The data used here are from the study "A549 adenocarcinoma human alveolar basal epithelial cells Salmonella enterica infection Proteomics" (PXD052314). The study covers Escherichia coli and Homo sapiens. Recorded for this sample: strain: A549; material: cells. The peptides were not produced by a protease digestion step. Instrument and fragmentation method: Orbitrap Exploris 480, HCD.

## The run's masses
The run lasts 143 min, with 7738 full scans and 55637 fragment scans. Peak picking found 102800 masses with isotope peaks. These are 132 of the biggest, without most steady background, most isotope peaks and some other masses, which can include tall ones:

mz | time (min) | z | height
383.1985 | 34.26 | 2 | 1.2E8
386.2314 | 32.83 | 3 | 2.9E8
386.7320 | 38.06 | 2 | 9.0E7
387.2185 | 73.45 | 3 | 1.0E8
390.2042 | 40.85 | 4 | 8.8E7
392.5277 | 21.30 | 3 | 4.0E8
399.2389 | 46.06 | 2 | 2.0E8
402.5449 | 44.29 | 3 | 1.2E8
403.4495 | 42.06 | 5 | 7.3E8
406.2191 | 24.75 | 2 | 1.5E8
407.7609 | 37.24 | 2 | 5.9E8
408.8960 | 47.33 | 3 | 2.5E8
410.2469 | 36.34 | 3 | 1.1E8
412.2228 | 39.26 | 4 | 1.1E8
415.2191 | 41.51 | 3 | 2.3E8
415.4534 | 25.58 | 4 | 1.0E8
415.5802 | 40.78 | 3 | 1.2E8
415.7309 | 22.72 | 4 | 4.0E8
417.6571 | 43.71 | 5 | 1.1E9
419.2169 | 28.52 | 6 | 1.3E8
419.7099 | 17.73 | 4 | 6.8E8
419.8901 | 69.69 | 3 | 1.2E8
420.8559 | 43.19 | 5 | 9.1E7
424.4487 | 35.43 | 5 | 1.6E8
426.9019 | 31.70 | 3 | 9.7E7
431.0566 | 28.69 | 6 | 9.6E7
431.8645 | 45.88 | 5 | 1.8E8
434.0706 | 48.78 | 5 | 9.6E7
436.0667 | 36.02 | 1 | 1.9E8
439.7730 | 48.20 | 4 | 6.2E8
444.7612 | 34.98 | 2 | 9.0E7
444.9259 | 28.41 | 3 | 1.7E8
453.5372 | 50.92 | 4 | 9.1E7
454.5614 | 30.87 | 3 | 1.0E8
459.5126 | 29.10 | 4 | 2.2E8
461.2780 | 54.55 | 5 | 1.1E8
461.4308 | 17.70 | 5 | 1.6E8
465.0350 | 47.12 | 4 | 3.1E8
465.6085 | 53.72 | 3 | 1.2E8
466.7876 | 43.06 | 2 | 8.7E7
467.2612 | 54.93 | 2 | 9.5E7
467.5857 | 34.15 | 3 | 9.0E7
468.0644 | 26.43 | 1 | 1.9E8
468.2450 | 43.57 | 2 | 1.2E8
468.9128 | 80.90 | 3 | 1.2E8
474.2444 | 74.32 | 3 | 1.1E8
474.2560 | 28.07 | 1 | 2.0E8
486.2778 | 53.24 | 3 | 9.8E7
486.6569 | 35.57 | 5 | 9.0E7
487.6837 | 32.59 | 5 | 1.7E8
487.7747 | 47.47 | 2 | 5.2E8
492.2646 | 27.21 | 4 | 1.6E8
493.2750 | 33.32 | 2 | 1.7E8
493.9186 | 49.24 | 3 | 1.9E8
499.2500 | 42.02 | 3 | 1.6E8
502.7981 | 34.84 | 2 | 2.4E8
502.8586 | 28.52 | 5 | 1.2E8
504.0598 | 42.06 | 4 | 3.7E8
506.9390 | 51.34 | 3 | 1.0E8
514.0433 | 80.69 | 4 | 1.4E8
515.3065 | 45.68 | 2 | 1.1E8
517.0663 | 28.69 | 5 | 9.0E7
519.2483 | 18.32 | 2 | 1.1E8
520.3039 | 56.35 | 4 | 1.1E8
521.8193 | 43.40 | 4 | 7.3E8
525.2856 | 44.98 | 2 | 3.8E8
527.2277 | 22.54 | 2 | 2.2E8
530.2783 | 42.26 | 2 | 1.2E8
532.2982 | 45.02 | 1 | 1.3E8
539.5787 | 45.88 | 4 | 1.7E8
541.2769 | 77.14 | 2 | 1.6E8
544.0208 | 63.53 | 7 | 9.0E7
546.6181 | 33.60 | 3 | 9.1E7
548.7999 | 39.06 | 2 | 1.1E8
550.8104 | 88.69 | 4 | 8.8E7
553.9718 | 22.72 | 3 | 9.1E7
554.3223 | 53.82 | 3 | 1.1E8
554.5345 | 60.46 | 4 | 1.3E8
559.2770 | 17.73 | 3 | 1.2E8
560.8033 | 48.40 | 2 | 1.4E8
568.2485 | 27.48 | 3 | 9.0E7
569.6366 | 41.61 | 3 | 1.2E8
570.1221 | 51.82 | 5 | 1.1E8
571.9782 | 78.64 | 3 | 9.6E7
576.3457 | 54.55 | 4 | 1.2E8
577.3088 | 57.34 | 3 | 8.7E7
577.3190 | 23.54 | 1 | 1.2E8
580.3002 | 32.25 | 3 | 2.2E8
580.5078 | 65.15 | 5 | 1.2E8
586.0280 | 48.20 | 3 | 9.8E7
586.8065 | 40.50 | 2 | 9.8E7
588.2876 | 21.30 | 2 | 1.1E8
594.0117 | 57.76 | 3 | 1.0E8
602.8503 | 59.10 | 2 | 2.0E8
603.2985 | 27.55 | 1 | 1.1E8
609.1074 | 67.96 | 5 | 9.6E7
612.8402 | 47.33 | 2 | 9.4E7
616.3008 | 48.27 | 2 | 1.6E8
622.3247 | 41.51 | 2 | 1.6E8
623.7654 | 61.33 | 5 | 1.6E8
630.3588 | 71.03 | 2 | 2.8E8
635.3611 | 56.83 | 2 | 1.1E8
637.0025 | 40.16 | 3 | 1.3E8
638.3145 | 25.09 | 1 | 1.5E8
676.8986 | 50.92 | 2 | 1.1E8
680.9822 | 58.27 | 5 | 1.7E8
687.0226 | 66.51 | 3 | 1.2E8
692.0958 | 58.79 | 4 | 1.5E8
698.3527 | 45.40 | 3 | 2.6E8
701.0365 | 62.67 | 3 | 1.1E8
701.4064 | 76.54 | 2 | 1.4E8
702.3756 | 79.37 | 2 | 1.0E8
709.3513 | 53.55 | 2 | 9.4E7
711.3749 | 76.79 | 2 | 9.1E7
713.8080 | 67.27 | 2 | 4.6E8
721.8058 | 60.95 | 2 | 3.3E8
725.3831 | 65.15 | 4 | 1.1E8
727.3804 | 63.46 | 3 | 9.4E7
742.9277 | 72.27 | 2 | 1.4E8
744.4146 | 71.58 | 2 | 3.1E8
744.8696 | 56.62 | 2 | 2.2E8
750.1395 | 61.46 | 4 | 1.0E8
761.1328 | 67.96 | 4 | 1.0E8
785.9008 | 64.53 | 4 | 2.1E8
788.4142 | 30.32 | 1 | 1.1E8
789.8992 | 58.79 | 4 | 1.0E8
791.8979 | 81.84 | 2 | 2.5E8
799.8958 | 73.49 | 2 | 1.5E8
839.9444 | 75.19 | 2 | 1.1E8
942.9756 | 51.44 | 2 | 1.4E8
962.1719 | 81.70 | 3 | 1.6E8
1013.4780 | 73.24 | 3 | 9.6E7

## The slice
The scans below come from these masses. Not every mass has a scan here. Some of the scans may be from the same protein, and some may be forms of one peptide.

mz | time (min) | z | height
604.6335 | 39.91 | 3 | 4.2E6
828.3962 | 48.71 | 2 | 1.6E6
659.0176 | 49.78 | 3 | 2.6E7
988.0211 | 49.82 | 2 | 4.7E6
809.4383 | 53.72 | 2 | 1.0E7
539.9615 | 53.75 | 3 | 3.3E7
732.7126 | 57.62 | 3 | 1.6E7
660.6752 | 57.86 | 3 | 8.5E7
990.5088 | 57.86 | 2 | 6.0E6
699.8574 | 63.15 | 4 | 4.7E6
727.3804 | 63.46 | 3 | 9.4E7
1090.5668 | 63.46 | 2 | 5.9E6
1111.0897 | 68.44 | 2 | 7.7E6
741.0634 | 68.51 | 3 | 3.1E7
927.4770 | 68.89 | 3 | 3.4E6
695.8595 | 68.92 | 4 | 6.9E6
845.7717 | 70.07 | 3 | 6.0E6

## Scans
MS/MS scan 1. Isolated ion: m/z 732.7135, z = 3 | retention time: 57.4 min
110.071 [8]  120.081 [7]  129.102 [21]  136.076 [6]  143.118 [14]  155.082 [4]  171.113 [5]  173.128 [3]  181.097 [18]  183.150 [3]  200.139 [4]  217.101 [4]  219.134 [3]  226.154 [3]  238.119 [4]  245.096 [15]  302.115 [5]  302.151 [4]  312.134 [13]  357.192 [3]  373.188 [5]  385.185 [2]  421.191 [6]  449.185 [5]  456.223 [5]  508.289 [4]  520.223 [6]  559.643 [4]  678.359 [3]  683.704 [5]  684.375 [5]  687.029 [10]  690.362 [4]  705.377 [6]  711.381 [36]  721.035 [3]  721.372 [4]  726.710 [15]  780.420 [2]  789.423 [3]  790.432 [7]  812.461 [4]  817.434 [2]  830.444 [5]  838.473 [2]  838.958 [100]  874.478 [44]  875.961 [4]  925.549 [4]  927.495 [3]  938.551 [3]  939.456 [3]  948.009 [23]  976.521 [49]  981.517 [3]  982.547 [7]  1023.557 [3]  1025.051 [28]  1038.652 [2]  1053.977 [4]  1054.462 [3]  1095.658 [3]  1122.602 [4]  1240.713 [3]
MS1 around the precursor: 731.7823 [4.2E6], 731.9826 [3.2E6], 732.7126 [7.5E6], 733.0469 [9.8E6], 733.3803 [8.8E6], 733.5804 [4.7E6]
Top candidate: M[+15.9949]PGFAPLTSRGSQQYRALTV
Confidence: 90%
Protein: Tubulin beta chain (TUBB, P07437) (or a close relative)
Interpreted peaks:
110.071 [8](n/a)  120.081 [7](F immonium)  129.102 [21](n/a)  136.076 [6](Y immonium)  143.118 [14](n/a)  155.082 [4](int PG)  171.113 [5](n/a)  173.128 [3](n/a)  181.097 [18](b2-CH4SO)  183.150 [3](n/a)  200.139 [4](n/a)  217.101 [4](a2)  219.134 [3](y2)  226.154 [3](n/a)  238.119 [4](b3-CH4SO)  245.096 [15](b2)  302.115 [5](b3)  302.151 [4](int PGF)  312.134 [13](n/a)  357.192 [3](n/a)  373.188 [5](int PGFA)  385.185 [2](b4-CH4SO)  421.191 [6](a4)  449.185 [5](b4)  456.223 [5](b5-CH4SO)  508.289 [4](n/a)  520.223 [6](b5)  559.643 [4](n/a)  678.359 [3](n/a)  683.704 [5](y19 3+)  684.375 [5](n/a)  687.029 [10](n/a)  690.362 [4](n/a)  705.377 [6](n/a)  711.381 [36](prec-CH4SO 3+)  721.035 [3](n/a)  721.372 [4](n/a)  726.710 [15](prec-H2O 3+)  780.420 [2](n/a)  789.423 [3](n/a)  790.432 [7](y14 2+)  812.461 [4](n/a)  817.434 [2](n/a)  830.444 [5](y15-NH3 2+)  838.473 [2](n/a)  838.958 [100](y15 2+)  874.478 [44](y16 2+)  875.961 [4](n/a)  925.549 [4](n/a)  927.495 [3](n/a)  938.551 [3](n/a)  939.456 [3](n/a)  948.009 [23](y17 2+)  976.521 [49](y18 2+)  981.517 [3](n/a)  982.547 [7](n/a)  1023.557 [3](n/a)  1025.051 [28](y19 2+)  1038.652 [2](n/a)  1053.977 [4](n/a)  1054.462 [3](n/a)  1095.658 [3](n/a)  1122.602 [4](n/a)  1240.713 [3](n/a)

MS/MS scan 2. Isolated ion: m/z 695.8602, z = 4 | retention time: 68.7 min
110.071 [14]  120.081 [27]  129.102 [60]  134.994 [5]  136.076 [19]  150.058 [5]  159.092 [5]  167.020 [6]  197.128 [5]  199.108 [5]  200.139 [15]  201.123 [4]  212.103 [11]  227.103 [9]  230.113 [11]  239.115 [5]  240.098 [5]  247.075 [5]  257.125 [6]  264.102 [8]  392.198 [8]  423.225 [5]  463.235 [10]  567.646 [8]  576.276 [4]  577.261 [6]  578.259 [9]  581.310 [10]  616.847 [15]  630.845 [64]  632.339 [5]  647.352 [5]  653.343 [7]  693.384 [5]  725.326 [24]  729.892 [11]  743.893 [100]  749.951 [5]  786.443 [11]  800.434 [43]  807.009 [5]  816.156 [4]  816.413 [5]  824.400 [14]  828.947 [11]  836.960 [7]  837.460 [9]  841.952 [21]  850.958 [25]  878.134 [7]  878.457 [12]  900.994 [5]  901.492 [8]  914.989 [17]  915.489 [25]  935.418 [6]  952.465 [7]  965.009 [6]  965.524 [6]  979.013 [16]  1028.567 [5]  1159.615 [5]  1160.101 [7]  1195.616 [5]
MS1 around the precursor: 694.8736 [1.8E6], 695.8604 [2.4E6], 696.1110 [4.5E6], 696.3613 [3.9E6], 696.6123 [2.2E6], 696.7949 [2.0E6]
Top candidate: RGSQQYRALTVPELTQQVFDAKNM
Confidence: 99%
Protein: Tubulin beta chain (TUBB, P07437)
Interpreted peaks:
110.071 [14](n/a)  120.081 [27](F immonium)  129.102 [60](n/a)  134.994 [5](n/a)  136.076 [19](Y immonium)  150.058 [5](y1)  159.092 [5](n/a)  167.020 [6](n/a)  197.128 [5](int VP)  199.108 [5](int PE-CO)  200.139 [15](int AK)  201.123 [4](int TV)  212.103 [11](int TQ-H2O)  227.103 [9](int PE)  230.113 [11](int TQ)  239.115 [5](n/a)  240.098 [5](n/a)  247.075 [5](y2-NH3)  257.125 [6](int QQ)  264.102 [8](y2)  392.198 [8](y3)  423.225 [5](n/a)  463.235 [10](y4)  567.646 [8](b15 3+)  576.276 [4](n/a)  577.261 [6](n/a)  578.259 [9](y5)  581.310 [10](b10 2+)  616.847 [15](n/a)  630.845 [64](b11 2+)  632.339 [5](n/a)  647.352 [5](n/a)  653.343 [7](n/a)  693.384 [5](n/a)  725.326 [24](y6)  729.892 [11](n/a)  743.893 [100](b13 2+)  749.951 [5](n/a)  786.443 [11](n/a)  800.434 [43](b14 2+)  807.009 [5](n/a)  816.156 [4](n/a)  816.413 [5](n/a)  824.400 [14](y7)  828.947 [11](n/a)  836.960 [7](n/a)  837.460 [9](n/a)  841.952 [21](b15-H2O 2+)  850.958 [25](b15 2+)  878.134 [7](n/a)  878.457 [12](n/a)  900.994 [5](n/a)  901.492 [8](n/a)  914.989 [17](b16 2+)  915.489 [25](b16 2+ iso1)  935.418 [6](y8-NH3)  952.465 [7](y8)  965.009 [6](n/a)  965.524 [6](n/a)  979.013 [16](b17 2+)  1028.567 [5](b18 2+)  1159.615 [5](b20 2+)  1160.101 [7](n/a)  1195.616 [5](n/a)

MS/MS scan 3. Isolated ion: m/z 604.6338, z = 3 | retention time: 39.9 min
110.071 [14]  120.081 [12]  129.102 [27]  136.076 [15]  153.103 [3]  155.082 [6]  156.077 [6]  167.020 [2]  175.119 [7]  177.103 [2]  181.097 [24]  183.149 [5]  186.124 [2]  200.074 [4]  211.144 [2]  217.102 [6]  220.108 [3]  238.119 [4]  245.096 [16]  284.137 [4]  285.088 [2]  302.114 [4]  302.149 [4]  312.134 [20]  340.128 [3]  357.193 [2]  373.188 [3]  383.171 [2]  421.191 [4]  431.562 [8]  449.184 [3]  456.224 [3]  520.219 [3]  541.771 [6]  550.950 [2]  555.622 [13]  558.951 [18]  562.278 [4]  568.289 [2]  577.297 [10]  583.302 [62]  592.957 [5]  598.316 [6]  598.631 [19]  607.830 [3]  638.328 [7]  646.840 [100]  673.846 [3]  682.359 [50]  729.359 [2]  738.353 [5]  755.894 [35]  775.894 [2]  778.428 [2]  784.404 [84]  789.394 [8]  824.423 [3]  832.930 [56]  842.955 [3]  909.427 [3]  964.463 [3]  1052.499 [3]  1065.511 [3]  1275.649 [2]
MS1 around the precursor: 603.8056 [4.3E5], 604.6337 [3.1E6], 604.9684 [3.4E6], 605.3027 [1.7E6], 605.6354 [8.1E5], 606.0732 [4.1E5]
Compared with scan 1, this peptide measures about 384.24 Da lighter. Shared peaks include scan 1's b2, b3, b4 and b5. Moved by the same mass, divided by the ion's charge: scan 1's y14 2+ to 598.316 (y10 2+ here), y15 2+ to 646.840 (y11 2+ here), y16 2+ to 682.359 (y12 2+ here), y17 2+ to 755.894 (y13 2+ here), y18 2+ to 784.404 (y14 2+ here).
Top candidate: M[+15.9949]PGFAPLTSRGSQQYR
Confidence: 99%
Protein: Tubulin beta chain (TUBB, P07437) (or a close relative)
Interpreted peaks:
110.071 [14](n/a)  120.081 [12](F immonium)  129.102 [27](n/a)  136.076 [15](Y immonium)  153.103 [3](n/a)  155.082 [6](int PG)  156.077 [6](n/a)  167.020 [2](n/a)  175.119 [7](y1)  177.103 [2](n/a)  181.097 [24](b2-CH4SO)  183.149 [5](int PL-CO)  186.124 [2](n/a)  200.074 [4](n/a)  211.144 [2](int PL)  217.102 [6](a2)  220.108 [3](n/a)  238.119 [4](b3-CH4SO)  245.096 [16](b2)  284.137 [4](n/a)  285.088 [2](n/a)  302.114 [4](b3)  302.149 [4](int PGF)  312.134 [20](n/a)  340.128 [3](n/a)  357.193 [2](n/a)  373.188 [3](int PGFA)  383.171 [2](n/a)  421.191 [4](a4)  431.562 [8](n/a)  449.184 [3](b4)  456.224 [3](b5-CH4SO)  520.219 [3](b5)  541.771 [6](y9 2+)  550.950 [2](n/a)  555.622 [13](y15 3+)  558.951 [18](n/a)  562.278 [4](n/a)  568.289 [2](n/a)  577.297 [10](n/a)  583.302 [62](prec-CH4SO 3+)  592.957 [5](n/a)  598.316 [6](y10 2+)  598.631 [19](prec-H2O 3+)  607.830 [3](n/a)  638.328 [7](y11-NH3 2+)  646.840 [100](y11 2+)  673.846 [3](y12-NH3 2+)  682.359 [50](y12 2+)  729.359 [2](n/a)  738.353 [5](y6)  755.894 [35](y13 2+)  775.894 [2](y14-NH3 2+)  778.428 [2](n/a)  784.404 [84](y14 2+)  789.394 [8](n/a)  824.423 [3](y15-NH3 2+)  832.930 [56](y15 2+)  842.955 [3](n/a)  909.427 [3](n/a)  964.463 [3](y8-NH3)  1052.499 [3](n/a)  1065.511 [3](y9-NH3)  1275.649 [2](y11-NH3)

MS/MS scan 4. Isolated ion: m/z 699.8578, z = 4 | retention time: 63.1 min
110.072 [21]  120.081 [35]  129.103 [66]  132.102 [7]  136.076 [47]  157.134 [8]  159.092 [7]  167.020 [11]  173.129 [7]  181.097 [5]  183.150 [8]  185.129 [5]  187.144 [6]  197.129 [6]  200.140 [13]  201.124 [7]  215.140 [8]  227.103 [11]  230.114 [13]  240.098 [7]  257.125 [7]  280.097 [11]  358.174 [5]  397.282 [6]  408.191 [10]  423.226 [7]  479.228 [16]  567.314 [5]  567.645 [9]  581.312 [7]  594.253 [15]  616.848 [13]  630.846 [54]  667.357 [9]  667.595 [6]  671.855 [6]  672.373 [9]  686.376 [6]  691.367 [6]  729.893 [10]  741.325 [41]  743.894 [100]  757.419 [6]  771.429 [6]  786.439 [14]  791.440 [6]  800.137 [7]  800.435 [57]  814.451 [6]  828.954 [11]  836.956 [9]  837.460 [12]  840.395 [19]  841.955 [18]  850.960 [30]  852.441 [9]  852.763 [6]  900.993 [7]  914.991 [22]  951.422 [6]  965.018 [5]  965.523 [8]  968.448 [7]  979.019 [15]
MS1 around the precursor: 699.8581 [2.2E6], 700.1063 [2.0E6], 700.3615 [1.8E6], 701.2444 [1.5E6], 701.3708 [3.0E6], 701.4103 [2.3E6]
Against scan 2, this peptide measures about 15.99 Da heavier. The peaks in common include that scan's b10 2+, b11 2+, b13 2+, b14 2+, b15 2+, b15 3+, b16 2+ and b17 2+. Moved by the same mass: scan 2's y2 to 280.097, y3 to 408.191, y4 to 479.228, y5 to 594.253, y6 to 741.325.
Top candidate: RGSQQYRALTVPELTQQVFDAKNM[+15.9949]
Confidence: 99%
Protein: Tubulin beta chain (TUBB, P07437)
Interpreted peaks:
110.072 [21](n/a)  120.081 [35](F immonium)  129.103 [66](n/a)  132.102 [7](n/a)  136.076 [47](Y immonium)  157.134 [8](int AL-CO)  159.092 [7](n/a)  167.020 [11](n/a)  173.129 [7](int TV-CO)  181.097 [5](n/a)  183.150 [8](n/a)  185.129 [5](int AL)  187.144 [6](int LT-CO)  197.129 [6](int VP)  200.140 [13](int AK)  201.124 [7](int TV)  215.140 [8](int LT)  227.103 [11](int PE)  230.114 [13](int TQ)  240.098 [7](n/a)  257.125 [7](int QQ)  280.097 [11](y2)  358.174 [5](int TQQ)  397.282 [6](n/a)  408.191 [10](y3)  423.226 [7](n/a)  479.228 [16](y4)  567.314 [5](n/a)  567.645 [9](b15 3+)  581.312 [7](b10 2+)  594.253 [15](y5)  616.848 [13](n/a)  630.846 [54](b11 2+)  667.357 [9](n/a)  667.595 [6](n/a)  671.855 [6](n/a)  672.373 [9](n/a)  686.376 [6](n/a)  691.367 [6](n/a)  729.893 [10](n/a)  741.325 [41](y6)  743.894 [100](b13 2+)  757.419 [6](n/a)  771.429 [6](n/a)  786.439 [14](n/a)  791.440 [6](n/a)  800.137 [7](n/a)  800.435 [57](b14 2+)  814.451 [6](n/a)  828.954 [11](n/a)  836.956 [9](n/a)  837.460 [12](n/a)  840.395 [19](y7)  841.955 [18](b15-H2O 2+)  850.960 [30](b15 2+)  852.441 [9](n/a)  852.763 [6](n/a)  900.993 [7](n/a)  914.991 [22](b16 2+)  951.422 [6](y8-NH3)  965.018 [5](n/a)  965.523 [8](n/a)  968.448 [7](y8)  979.019 [15](b17 2+)

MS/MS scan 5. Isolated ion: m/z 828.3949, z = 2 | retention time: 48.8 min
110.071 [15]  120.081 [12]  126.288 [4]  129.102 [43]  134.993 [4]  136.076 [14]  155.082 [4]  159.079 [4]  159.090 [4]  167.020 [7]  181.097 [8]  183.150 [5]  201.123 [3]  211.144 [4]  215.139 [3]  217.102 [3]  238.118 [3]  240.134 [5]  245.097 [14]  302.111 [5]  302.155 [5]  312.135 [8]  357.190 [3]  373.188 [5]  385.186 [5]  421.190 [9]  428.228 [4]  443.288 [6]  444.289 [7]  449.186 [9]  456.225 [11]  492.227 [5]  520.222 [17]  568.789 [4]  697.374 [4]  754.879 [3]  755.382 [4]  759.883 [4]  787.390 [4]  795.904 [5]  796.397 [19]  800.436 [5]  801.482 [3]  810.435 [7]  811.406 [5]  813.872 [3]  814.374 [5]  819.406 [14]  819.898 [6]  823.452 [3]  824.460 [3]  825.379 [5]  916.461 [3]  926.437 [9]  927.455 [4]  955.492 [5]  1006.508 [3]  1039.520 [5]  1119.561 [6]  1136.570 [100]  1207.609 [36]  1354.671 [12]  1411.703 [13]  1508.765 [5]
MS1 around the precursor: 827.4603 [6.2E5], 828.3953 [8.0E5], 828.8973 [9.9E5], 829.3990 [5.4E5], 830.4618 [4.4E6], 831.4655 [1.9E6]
Against scan 3, this peptide measures about 156.10 Da lighter. The peaks in common include scan 3's b2, b3, b4 and b5. Shifted by that mass, divided by the ion's charge: scan 3's y11 2+ to 568.789 (y10 2+ here), y15 2+ to 754.879 (y14 2+ here).
Top candidate: M[+15.9949]PGFAPLTSRGSQQY
Confidence: 99%
Protein: Tubulin beta chain (TUBB, P07437) (or a close relative)
Interpreted peaks:
110.071 [15](n/a)  120.081 [12](F immonium)  126.288 [4](n/a)  129.102 [43](n/a)  134.993 [4](n/a)  136.076 [14](Y immonium)  155.082 [4](int PG)  159.079 [4](n/a)  159.090 [4](n/a)  167.020 [7](n/a)  181.097 [8](b2-CH4SO)  183.150 [5](int PL-CO)  201.123 [3](n/a)  211.144 [4](int PL)  215.139 [3](int LT)  217.102 [3](a2)  238.118 [3](b3-CH4SO)  240.134 [5](n/a)  245.097 [14](b2)  302.111 [5](b3)  302.155 [5](n/a)  312.135 [8](n/a)  357.190 [3](n/a)  373.188 [5](int PGFA)  385.186 [5](b4-CH4SO)  421.190 [9](a4)  428.228 [4](n/a)  443.288 [6](n/a)  444.289 [7](n/a)  449.186 [9](b4)  456.225 [11](b5-CH4SO)  492.227 [5](a5)  520.222 [17](b5)  568.789 [4](y10 2+)  697.374 [4](n/a)  754.879 [3](y14 2+)  755.382 [4](y14 2+ iso1)  759.883 [4](n/a)  787.390 [4](n/a)  795.904 [5](n/a)  796.397 [19](prec-CH4SO 2+)  800.436 [5](n/a)  801.482 [3](n/a)  810.435 [7](n/a)  811.406 [5](n/a)  813.872 [3](n/a)  814.374 [5](n/a)  819.406 [14](prec-H2O 2+)  819.898 [6](prec-NH3 2+)  823.452 [3](n/a)  824.460 [3](n/a)  825.379 [5](y7)  916.461 [3](n/a)  926.437 [9](y8)  927.455 [4](n/a)  955.492 [5](n/a)  1006.508 [3](n/a)  1039.520 [5](y9)  1119.561 [6](y10-NH3)  1136.570 [100](y10)  1207.609 [36](y11)  1354.671 [12](y12)  1411.703 [13](y13)  1508.765 [5](y14)

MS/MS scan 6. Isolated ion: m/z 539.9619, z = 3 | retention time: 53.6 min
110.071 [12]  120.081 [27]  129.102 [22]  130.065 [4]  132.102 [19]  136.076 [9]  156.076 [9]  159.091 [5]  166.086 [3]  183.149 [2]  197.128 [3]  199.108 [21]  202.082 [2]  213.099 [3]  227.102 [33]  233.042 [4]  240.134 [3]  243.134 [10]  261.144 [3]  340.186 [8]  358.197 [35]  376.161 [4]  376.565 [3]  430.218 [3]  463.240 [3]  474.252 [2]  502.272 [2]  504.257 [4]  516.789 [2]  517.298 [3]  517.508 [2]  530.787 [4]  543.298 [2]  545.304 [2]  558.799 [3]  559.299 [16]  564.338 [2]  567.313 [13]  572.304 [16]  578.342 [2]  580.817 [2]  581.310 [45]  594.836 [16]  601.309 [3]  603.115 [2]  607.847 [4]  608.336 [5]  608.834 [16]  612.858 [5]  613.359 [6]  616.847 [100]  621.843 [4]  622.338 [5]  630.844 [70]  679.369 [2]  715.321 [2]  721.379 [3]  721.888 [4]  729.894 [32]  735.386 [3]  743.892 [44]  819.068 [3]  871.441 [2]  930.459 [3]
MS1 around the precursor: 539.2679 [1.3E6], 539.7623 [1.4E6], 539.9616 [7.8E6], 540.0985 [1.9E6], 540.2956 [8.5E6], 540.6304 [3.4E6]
Against scan 2, this peptide measures about 1162.55 Da lighter. Shared peaks include that scan's b10 2+, b11 2+ and b13 2+.
Top candidate: RGSQQYRALTVPEL
Confidence: 90%
Protein: Tubulin beta chain (TUBB, P07437) (or a close relative)
Interpreted peaks:
110.071 [12](n/a)  120.081 [27](n/a)  129.102 [22](n/a)  130.065 [4](n/a)  132.102 [19](y1)  136.076 [9](Y immonium)  156.076 [9](n/a)  159.091 [5](n/a)  166.086 [3](n/a)  183.149 [2](n/a)  197.128 [3](int VP)  199.108 [21](int PE-CO)  202.082 [2](n/a)  213.099 [3](n/a)  227.102 [33](int PE)  233.042 [4](n/a)  240.134 [3](n/a)  243.134 [10](y2-H2O)  261.144 [3](y2)  340.186 [8](y3-H2O)  358.197 [35](y3)  376.161 [4](n/a)  376.565 [3](n/a)  430.218 [3](n/a)  463.240 [3](n/a)  474.252 [2](n/a)  502.272 [2](n/a)  504.257 [4](n/a)  516.789 [2](n/a)  517.298 [3](n/a)  517.508 [2](n/a)  530.787 [4](b9 2+)  543.298 [2](n/a)  545.304 [2](n/a)  558.799 [3](n/a)  559.299 [16](n/a)  564.338 [2](n/a)  567.313 [13](n/a)  572.304 [16](b10-H2O 2+)  578.342 [2](n/a)  580.817 [2](n/a)  581.310 [45](b10 2+)  594.836 [16](n/a)  601.309 [3](n/a)  603.115 [2](n/a)  607.847 [4](n/a)  608.336 [5](n/a)  608.834 [16](n/a)  612.858 [5](n/a)  613.359 [6](n/a)  616.847 [100](n/a)  621.843 [4](b11-H2O 2+)  622.338 [5](n/a)  630.844 [70](b11 2+)  679.369 [2](b12 2+)  715.321 [2](n/a)  721.379 [3](n/a)  721.888 [4](n/a)  729.894 [32](n/a)  735.386 [3](n/a)  743.892 [44](b13 2+)  819.068 [3](n/a)  871.441 [2](n/a)  930.459 [3](b8-NH3)

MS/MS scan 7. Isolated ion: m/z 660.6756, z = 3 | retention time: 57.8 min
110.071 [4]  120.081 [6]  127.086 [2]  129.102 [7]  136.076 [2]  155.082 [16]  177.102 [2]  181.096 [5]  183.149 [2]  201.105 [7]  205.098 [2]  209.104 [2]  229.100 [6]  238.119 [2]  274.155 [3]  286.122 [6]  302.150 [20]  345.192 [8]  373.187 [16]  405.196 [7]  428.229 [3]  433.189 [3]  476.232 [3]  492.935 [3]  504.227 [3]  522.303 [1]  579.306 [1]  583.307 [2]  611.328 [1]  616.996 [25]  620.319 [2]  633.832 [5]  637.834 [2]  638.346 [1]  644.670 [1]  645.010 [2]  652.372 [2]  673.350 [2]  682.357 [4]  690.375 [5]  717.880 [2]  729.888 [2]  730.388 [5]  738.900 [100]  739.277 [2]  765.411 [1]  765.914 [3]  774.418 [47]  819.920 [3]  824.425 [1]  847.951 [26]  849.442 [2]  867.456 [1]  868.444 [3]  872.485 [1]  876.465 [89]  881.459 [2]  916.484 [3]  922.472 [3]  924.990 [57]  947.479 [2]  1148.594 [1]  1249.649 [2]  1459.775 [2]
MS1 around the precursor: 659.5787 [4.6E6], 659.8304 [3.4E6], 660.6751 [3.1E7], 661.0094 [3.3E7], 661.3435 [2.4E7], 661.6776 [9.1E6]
Top candidate: MPGFAPLTSRGSQQYRAL
Confidence: 99%
Protein: Tubulin beta chain (TUBB, P07437) (or a close relative)
Interpreted peaks:
110.071 [4](n/a)  120.081 [6](F immonium)  127.086 [2](int PG-CO)  129.102 [7](n/a)  136.076 [2](Y immonium)  155.082 [16](int PG)  177.102 [2](int GF-CO)  181.096 [5](n/a)  183.149 [2](n/a)  201.105 [7](a2)  205.098 [2](int GF)  209.104 [2](n/a)  229.100 [6](b2)  238.119 [2](n/a)  274.155 [3](n/a)  286.122 [6](b3)  302.150 [20](int PGF)  345.192 [8](n/a)  373.187 [16](int PGFA)  405.196 [7](a4)  428.229 [3](n/a)  433.189 [3](b4)  476.232 [3](a5)  492.935 [3](n/a)  504.227 [3](b5)  522.303 [1](y4)  579.306 [1](n/a)  583.307 [2](y10 2+)  611.328 [1](n/a)  616.996 [25](y17 3+)  620.319 [2](n/a)  633.832 [5](y11 2+)  637.834 [2](n/a)  638.346 [1](n/a)  644.670 [1](n/a)  645.010 [2](n/a)  652.372 [2](n/a)  673.350 [2](n/a)  682.357 [4](n/a)  690.375 [5](y12 2+)  717.880 [2](n/a)  729.888 [2](y13-H2O 2+)  730.388 [5](y13-NH3 2+)  738.900 [100](y13 2+)  739.277 [2](n/a)  765.411 [1](y14-H2O 2+)  765.914 [3](n/a)  774.418 [47](y14 2+)  819.920 [3](n/a)  824.425 [1](n/a)  847.951 [26](y15 2+)  849.442 [2](n/a)  867.456 [1](y16-H2O 2+)  868.444 [3](n/a)  872.485 [1](n/a)  876.465 [89](y16 2+)  881.459 [2](n/a)  916.484 [3](y17-NH3 2+)  922.472 [3](y8)  924.990 [57](y17 2+)  947.479 [2](n/a)  1148.594 [1](n/a)  1249.649 [2](n/a)  1459.775 [2](y13-NH3)

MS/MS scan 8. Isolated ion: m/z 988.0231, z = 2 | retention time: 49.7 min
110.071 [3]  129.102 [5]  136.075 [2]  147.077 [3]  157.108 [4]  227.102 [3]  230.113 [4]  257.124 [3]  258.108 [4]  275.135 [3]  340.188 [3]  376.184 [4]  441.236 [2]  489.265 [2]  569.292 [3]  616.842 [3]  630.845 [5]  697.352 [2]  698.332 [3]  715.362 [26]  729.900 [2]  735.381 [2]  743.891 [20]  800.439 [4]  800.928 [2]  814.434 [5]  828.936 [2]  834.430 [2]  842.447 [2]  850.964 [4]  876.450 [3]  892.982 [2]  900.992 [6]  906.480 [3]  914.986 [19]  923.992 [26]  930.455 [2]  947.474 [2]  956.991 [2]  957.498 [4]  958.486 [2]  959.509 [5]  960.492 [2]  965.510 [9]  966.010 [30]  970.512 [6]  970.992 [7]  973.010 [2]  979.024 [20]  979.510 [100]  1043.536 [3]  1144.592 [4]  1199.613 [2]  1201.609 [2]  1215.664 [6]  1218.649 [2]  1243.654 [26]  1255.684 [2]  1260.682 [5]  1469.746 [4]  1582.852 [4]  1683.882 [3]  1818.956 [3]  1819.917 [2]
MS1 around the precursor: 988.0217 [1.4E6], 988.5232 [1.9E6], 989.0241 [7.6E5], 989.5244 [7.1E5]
Relative to scan 6, the neutral mass is about 357.17 Da heavier. The peaks in common include scan 6's b11 2+ and b13 2+. Moved by the same mass: scan 6's y1 to 489.265 (y4 here), y3 to 715.362 (y6 here).
Top candidate: RGSQQYRALTVPELTQQ
Confidence: 99%
Protein: Tubulin beta chain (TUBB, P07437) (or a close relative)
Interpreted peaks:
110.071 [3](n/a)  129.102 [5](n/a)  136.075 [2](Y immonium)  147.077 [3](y1)  157.108 [4](n/a)  227.102 [3](int PE)  230.113 [4](int TQ)  257.124 [3](y2-H2O)  258.108 [4](y2-NH3)  275.135 [3](y2)  340.188 [3](int PEL)  376.184 [4](y3)  441.236 [2](int PELT)  489.265 [2](y4)  569.292 [3](int PELTQ)  616.842 [3](n/a)  630.845 [5](b11 2+)  697.352 [2](y6-H2O)  698.332 [3](y6-NH3)  715.362 [26](y6)  729.900 [2](n/a)  735.381 [2](b13-NH3 2+)  743.891 [20](b13 2+)  800.439 [4](b14 2+)  800.928 [2](n/a)  814.434 [5](y7)  828.936 [2](y14-H2O 2+)  834.430 [2](n/a)  842.447 [2](b15-NH3 2+)  850.964 [4](b15 2+)  876.450 [3](b7)  892.982 [2](n/a)  900.992 [6](n/a)  906.480 [3](b16-NH3 2+)  914.986 [19](b16 2+)  923.992 [26](n/a)  930.455 [2](b8-NH3)  947.474 [2](b8)  956.991 [2](n/a)  957.498 [4](n/a)  958.486 [2](n/a)  959.509 [5](n/a)  960.492 [2](n/a)  965.510 [9](n/a)  966.010 [30](n/a)  970.512 [6](n/a)  970.992 [7](n/a)  973.010 [2](n/a)  979.024 [20](prec-H2O 2+)  979.510 [100](prec-NH3 2+)  1043.536 [3](b9-NH3)  1144.592 [4](b10-NH3)  1199.613 [2](n/a)  1201.609 [2](n/a)  1215.664 [6](n/a)  1218.649 [2](n/a)  1243.654 [26](b11-NH3)  1255.684 [2](y11)  1260.682 [5](b11)  1469.746 [4](b13-NH3)  1582.852 [4](b14-NH3)  1683.882 [3](b15-NH3)  1818.956 [3](y16)  1819.917 [2](n/a)

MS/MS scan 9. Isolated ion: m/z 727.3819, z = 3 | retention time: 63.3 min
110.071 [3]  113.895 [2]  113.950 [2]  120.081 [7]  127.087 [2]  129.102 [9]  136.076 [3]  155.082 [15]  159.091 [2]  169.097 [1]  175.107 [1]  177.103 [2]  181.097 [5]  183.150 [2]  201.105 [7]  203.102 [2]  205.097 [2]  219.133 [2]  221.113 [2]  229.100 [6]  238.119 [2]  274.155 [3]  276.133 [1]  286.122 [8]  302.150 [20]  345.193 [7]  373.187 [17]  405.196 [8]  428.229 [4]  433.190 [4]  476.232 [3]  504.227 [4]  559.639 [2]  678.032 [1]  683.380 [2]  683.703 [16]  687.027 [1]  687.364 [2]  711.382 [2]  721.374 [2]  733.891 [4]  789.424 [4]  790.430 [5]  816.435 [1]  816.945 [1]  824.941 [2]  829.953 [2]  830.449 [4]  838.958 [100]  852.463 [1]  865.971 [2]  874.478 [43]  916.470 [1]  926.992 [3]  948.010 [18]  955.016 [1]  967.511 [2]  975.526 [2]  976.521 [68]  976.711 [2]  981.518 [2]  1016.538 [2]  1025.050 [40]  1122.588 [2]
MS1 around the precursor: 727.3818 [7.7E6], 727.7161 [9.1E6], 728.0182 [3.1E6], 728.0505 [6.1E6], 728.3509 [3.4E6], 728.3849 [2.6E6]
Relative to scan 1, this peptide measures about 15.99 Da lighter. Recurring here: scan 1's y2, y14 2+, y15 2+, y16 2+, y17 2+, y18 2+, y19 2+ and y19 3+. Shifted by that mass: that scan's b2 to 229.100, b3 to 286.122, b4 to 433.190, b5 to 504.227.
Top candidate: MPGFAPLTSRGSQQYRALTV
Confidence: 90%
Protein: Tubulin beta chain (TUBB, P07437) (or a close relative)
Interpreted peaks:
110.071 [3](n/a)  113.895 [2](n/a)  113.950 [2](n/a)  120.081 [7](F immonium)  127.087 [2](int PG-CO)  129.102 [9](n/a)  136.076 [3](Y immonium)  155.082 [15](int PG)  159.091 [2](n/a)  169.097 [1](int AP)  175.107 [1](n/a)  177.103 [2](int GF-CO)  181.097 [5](n/a)  183.150 [2](n/a)  201.105 [7](a2)  203.102 [2](n/a)  205.097 [2](int GF)  219.133 [2](y2)  221.113 [2](n/a)  229.100 [6](b2)  238.119 [2](n/a)  274.155 [3](n/a)  276.133 [1](int GFA)  286.122 [8](b3)  302.150 [20](int PGF)  345.193 [7](n/a)  373.187 [17](int PGFA)  405.196 [8](a4)  428.229 [4](n/a)  433.190 [4](b4)  476.232 [3](a5)  504.227 [4](b5)  559.639 [2](n/a)  678.032 [1](n/a)  683.380 [2](n/a)  683.703 [16](y19 3+)  687.027 [1](n/a)  687.364 [2](n/a)  711.382 [2](n/a)  721.374 [2](prec-H2O 3+)  733.891 [4](y13 2+)  789.424 [4](n/a)  790.430 [5](y14 2+)  816.435 [1](n/a)  816.945 [1](n/a)  824.941 [2](n/a)  829.953 [2](y15-H2O 2+)  830.449 [4](y15-NH3 2+)  838.958 [100](y15 2+)  852.463 [1](n/a)  865.971 [2](y16-NH3 2+)  874.478 [43](y16 2+)  916.470 [1](n/a)  926.992 [3](n/a)  948.010 [18](y17 2+)  955.016 [1](n/a)  967.511 [2](y18-H2O 2+)  975.526 [2](n/a)  976.521 [68](y18 2+)  976.711 [2](n/a)  981.518 [2](n/a)  1016.538 [2](y19-NH3 2+)  1025.050 [40](y19 2+)  1122.588 [2](y10)

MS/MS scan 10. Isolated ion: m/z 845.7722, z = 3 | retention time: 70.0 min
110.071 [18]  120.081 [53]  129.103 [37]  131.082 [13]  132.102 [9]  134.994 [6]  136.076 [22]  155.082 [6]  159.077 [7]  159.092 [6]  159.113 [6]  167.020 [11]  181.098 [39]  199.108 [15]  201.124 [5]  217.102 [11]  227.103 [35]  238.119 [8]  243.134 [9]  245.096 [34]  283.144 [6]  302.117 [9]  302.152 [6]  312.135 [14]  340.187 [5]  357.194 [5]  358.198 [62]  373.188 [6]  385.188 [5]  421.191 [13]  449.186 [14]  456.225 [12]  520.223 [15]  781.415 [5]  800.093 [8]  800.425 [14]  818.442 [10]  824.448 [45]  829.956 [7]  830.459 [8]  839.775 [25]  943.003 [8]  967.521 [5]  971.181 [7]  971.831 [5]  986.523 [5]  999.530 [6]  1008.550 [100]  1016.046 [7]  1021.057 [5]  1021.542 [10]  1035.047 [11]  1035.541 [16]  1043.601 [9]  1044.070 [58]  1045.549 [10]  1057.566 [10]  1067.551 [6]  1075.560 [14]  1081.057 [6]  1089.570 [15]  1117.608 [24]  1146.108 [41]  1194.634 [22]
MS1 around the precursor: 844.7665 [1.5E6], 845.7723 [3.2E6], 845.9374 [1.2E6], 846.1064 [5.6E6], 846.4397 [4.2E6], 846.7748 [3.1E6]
Compared with scan 1, this peptide measures about 339.18 Da heavier. Recurring here: that scan's b2, b3, b4 and b5. Moved by the same mass, divided by the ion's charge: that scan's y15 2+ to 1008.550 (y18 2+ here), y16 2+ to 1044.070 (y19 2+ here), y17 2+ to 1117.608 (y20 2+ here), y18 2+ to 1146.108 (y21 2+ here), y19 2+ to 1194.634 (y22 2+ here).
Top candidate: M[+15.9949]PGFAPLTSRGSQQYRALTVPEL
Confidence: 90%
Protein: Tubulin beta chain (TUBB, P07437) (or a close relative)
Interpreted peaks:
110.071 [18](n/a)  120.081 [53](F immonium)  129.103 [37](n/a)  131.082 [13](n/a)  132.102 [9](y1)  134.994 [6](n/a)  136.076 [22](Y immonium)  155.082 [6](int PG)  159.077 [7](n/a)  159.092 [6](n/a)  159.113 [6](n/a)  167.020 [11](n/a)  181.098 [39](b2-CH4SO)  199.108 [15](int PE-CO)  201.124 [5](int TV)  217.102 [11](a2)  227.103 [35](int PE)  238.119 [8](b3-CH4SO)  243.134 [9](y2-H2O)  245.096 [34](b2)  283.144 [6](n/a)  302.117 [9](b3)  302.152 [6](int PGF)  312.135 [14](n/a)  340.187 [5](y3-H2O)  357.194 [5](n/a)  358.198 [62](y3)  373.188 [6](int PGFA)  385.188 [5](b4-CH4SO)  421.191 [13](a4)  449.186 [14](b4)  456.225 [12](b5-CH4SO)  520.223 [15](b5)  781.415 [5](n/a)  800.093 [8](n/a)  800.425 [14](n/a)  818.442 [10](n/a)  824.448 [45](n/a)  829.956 [7](n/a)  830.459 [8](n/a)  839.775 [25](prec-H2O 3+)  943.003 [8](n/a)  967.521 [5](n/a)  971.181 [7](n/a)  971.831 [5](n/a)  986.523 [5](n/a)  999.530 [6](n/a)  1008.550 [100](y18 2+)  1016.046 [7](n/a)  1021.057 [5](n/a)  1021.542 [10](n/a)  1035.047 [11](n/a)  1035.541 [16](n/a)  1043.601 [9](n/a)  1044.070 [58](y19 2+)  1045.549 [10](n/a)  1057.566 [10](n/a)  1067.551 [6](n/a)  1075.560 [14](n/a)  1081.057 [6](b20-NH3 2+)  1089.570 [15](b20 2+)  1117.608 [24](y20 2+)  1146.108 [41](y21 2+)  1194.634 [22](y22 2+)

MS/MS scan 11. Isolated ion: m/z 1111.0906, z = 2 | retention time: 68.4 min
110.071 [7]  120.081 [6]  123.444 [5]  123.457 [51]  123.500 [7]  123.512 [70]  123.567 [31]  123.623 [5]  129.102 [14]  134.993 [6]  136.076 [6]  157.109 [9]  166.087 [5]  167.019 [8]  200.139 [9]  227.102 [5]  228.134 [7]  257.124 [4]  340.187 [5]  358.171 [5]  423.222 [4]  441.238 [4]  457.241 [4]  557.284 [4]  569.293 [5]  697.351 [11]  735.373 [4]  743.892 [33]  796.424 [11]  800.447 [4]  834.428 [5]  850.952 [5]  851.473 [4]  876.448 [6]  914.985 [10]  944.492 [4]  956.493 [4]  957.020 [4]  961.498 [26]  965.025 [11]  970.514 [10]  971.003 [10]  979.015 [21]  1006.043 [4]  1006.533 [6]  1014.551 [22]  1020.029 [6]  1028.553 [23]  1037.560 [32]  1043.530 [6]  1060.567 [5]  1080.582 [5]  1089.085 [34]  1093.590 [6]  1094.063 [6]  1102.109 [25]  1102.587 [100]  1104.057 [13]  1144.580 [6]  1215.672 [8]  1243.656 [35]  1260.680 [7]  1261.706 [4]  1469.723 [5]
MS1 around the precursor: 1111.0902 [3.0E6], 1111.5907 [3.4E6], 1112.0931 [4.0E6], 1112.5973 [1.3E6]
Against scan 8, this peptide measures about 246.13 Da heavier. The peaks in common include that scan's b7, b11, b13 2+, b15 2+ and b16 2+. Moved by the same mass: that scan's y6 to 961.498 (y8 here).
Top candidate: RGSQQYRALTVPELTQQVF
Confidence: 99%
Protein: Tubulin beta chain (TUBB, P07437)
Interpreted peaks:
110.071 [7](n/a)  120.081 [6](F immonium)  123.444 [5](n/a)  123.457 [51](n/a)  123.500 [7](n/a)  123.512 [70](n/a)  123.567 [31](n/a)  123.623 [5](n/a)  129.102 [14](n/a)  134.993 [6](n/a)  136.076 [6](Y immonium)  157.109 [9](n/a)  166.087 [5](y1)  167.019 [8](n/a)  200.139 [9](int QV-CO)  227.102 [5](int PE)  228.134 [7](int QV)  257.124 [4](int QQ)  340.187 [5](int PEL)  358.171 [5](int TQQ)  423.222 [4](n/a)  441.238 [4](int PELT)  457.241 [4](int TQQV)  557.284 [4](b5)  569.293 [5](int PELTQ)  697.351 [11](int PELTQQ)  735.373 [4](b13-NH3 2+)  743.892 [33](b13 2+)  796.424 [11](n/a)  800.447 [4](n/a)  834.428 [5](n/a)  850.952 [5](b15 2+)  851.473 [4](n/a)  876.448 [6](b7)  914.985 [10](b16 2+)  944.492 [4](n/a)  956.493 [4](n/a)  957.020 [4](n/a)  961.498 [26](y8)  965.025 [11](n/a)  970.514 [10](b17-NH3 2+)  971.003 [10](n/a)  979.015 [21](b17 2+)  1006.043 [4](n/a)  1006.533 [6](n/a)  1014.551 [22](n/a)  1020.029 [6](b18-NH3 2+)  1028.553 [23](b18 2+)  1037.560 [32](n/a)  1043.530 [6](b9-NH3)  1060.567 [5](b9)  1080.582 [5](n/a)  1089.085 [34](n/a)  1093.590 [6](n/a)  1094.063 [6](n/a)  1102.109 [25](n/a)  1102.587 [100](prec-NH3 2+)  1104.057 [13](n/a)  1144.580 [6](b10-NH3)  1215.672 [8](n/a)  1243.656 [35](b11-NH3)  1260.680 [7](b11)  1261.706 [4](n/a)  1469.723 [5](n/a)

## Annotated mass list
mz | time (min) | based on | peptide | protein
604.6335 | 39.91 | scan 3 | M[+15.9949]PGFAPLTSRGSQQYR | TUBB (or a close relative)
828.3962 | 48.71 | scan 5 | M[+15.9949]PGFAPLTSRGSQQY | TUBB (or a close relative)
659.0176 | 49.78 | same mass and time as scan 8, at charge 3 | RGSQQYRALTVPELTQQ | TUBB (or a close relative)
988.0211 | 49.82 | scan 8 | RGSQQYRALTVPELTQQ | TUBB (or a close relative)
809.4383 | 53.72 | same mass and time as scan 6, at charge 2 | RGSQQYRALTVPEL | TUBB (or a close relative)
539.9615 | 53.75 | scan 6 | RGSQQYRALTVPEL | TUBB (or a close relative)
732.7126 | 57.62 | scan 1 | M[+15.9949]PGFAPLTSRGSQQYRALTV | TUBB (or a close relative)
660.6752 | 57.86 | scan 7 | MPGFAPLTSRGSQQYRAL | TUBB (or a close relative)
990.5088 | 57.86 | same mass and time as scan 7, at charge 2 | MPGFAPLTSRGSQQYRAL | TUBB (or a close relative)
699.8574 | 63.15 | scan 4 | RGSQQYRALTVPELTQQVFDAKNM[+15.9949] | TUBB
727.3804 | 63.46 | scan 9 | MPGFAPLTSRGSQQYRALTV | TUBB (or a close relative)
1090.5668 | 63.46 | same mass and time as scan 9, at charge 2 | MPGFAPLTSRGSQQYRALTV | TUBB (or a close relative)
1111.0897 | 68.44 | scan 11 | RGSQQYRALTVPELTQQVF | TUBB
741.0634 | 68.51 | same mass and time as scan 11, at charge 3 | RGSQQYRALTVPELTQQVF | TUBB
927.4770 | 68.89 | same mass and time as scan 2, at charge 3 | RGSQQYRALTVPELTQQVFDAKNM | TUBB
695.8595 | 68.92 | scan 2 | RGSQQYRALTVPELTQQVFDAKNM | TUBB
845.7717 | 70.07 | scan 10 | M[+15.9949]PGFAPLTSRGSQQYRALTVPEL | TUBB (or a close relative)

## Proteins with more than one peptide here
- Scans 1, 2, 3, 4, 5, 6, 7, 8, 9, 10 and 11: 9 peptides of Tubulin beta chain (TUBB, P07437). These scans cover residues 267-299 of its 444 residues. 7 of the peptides could also come from a close relative.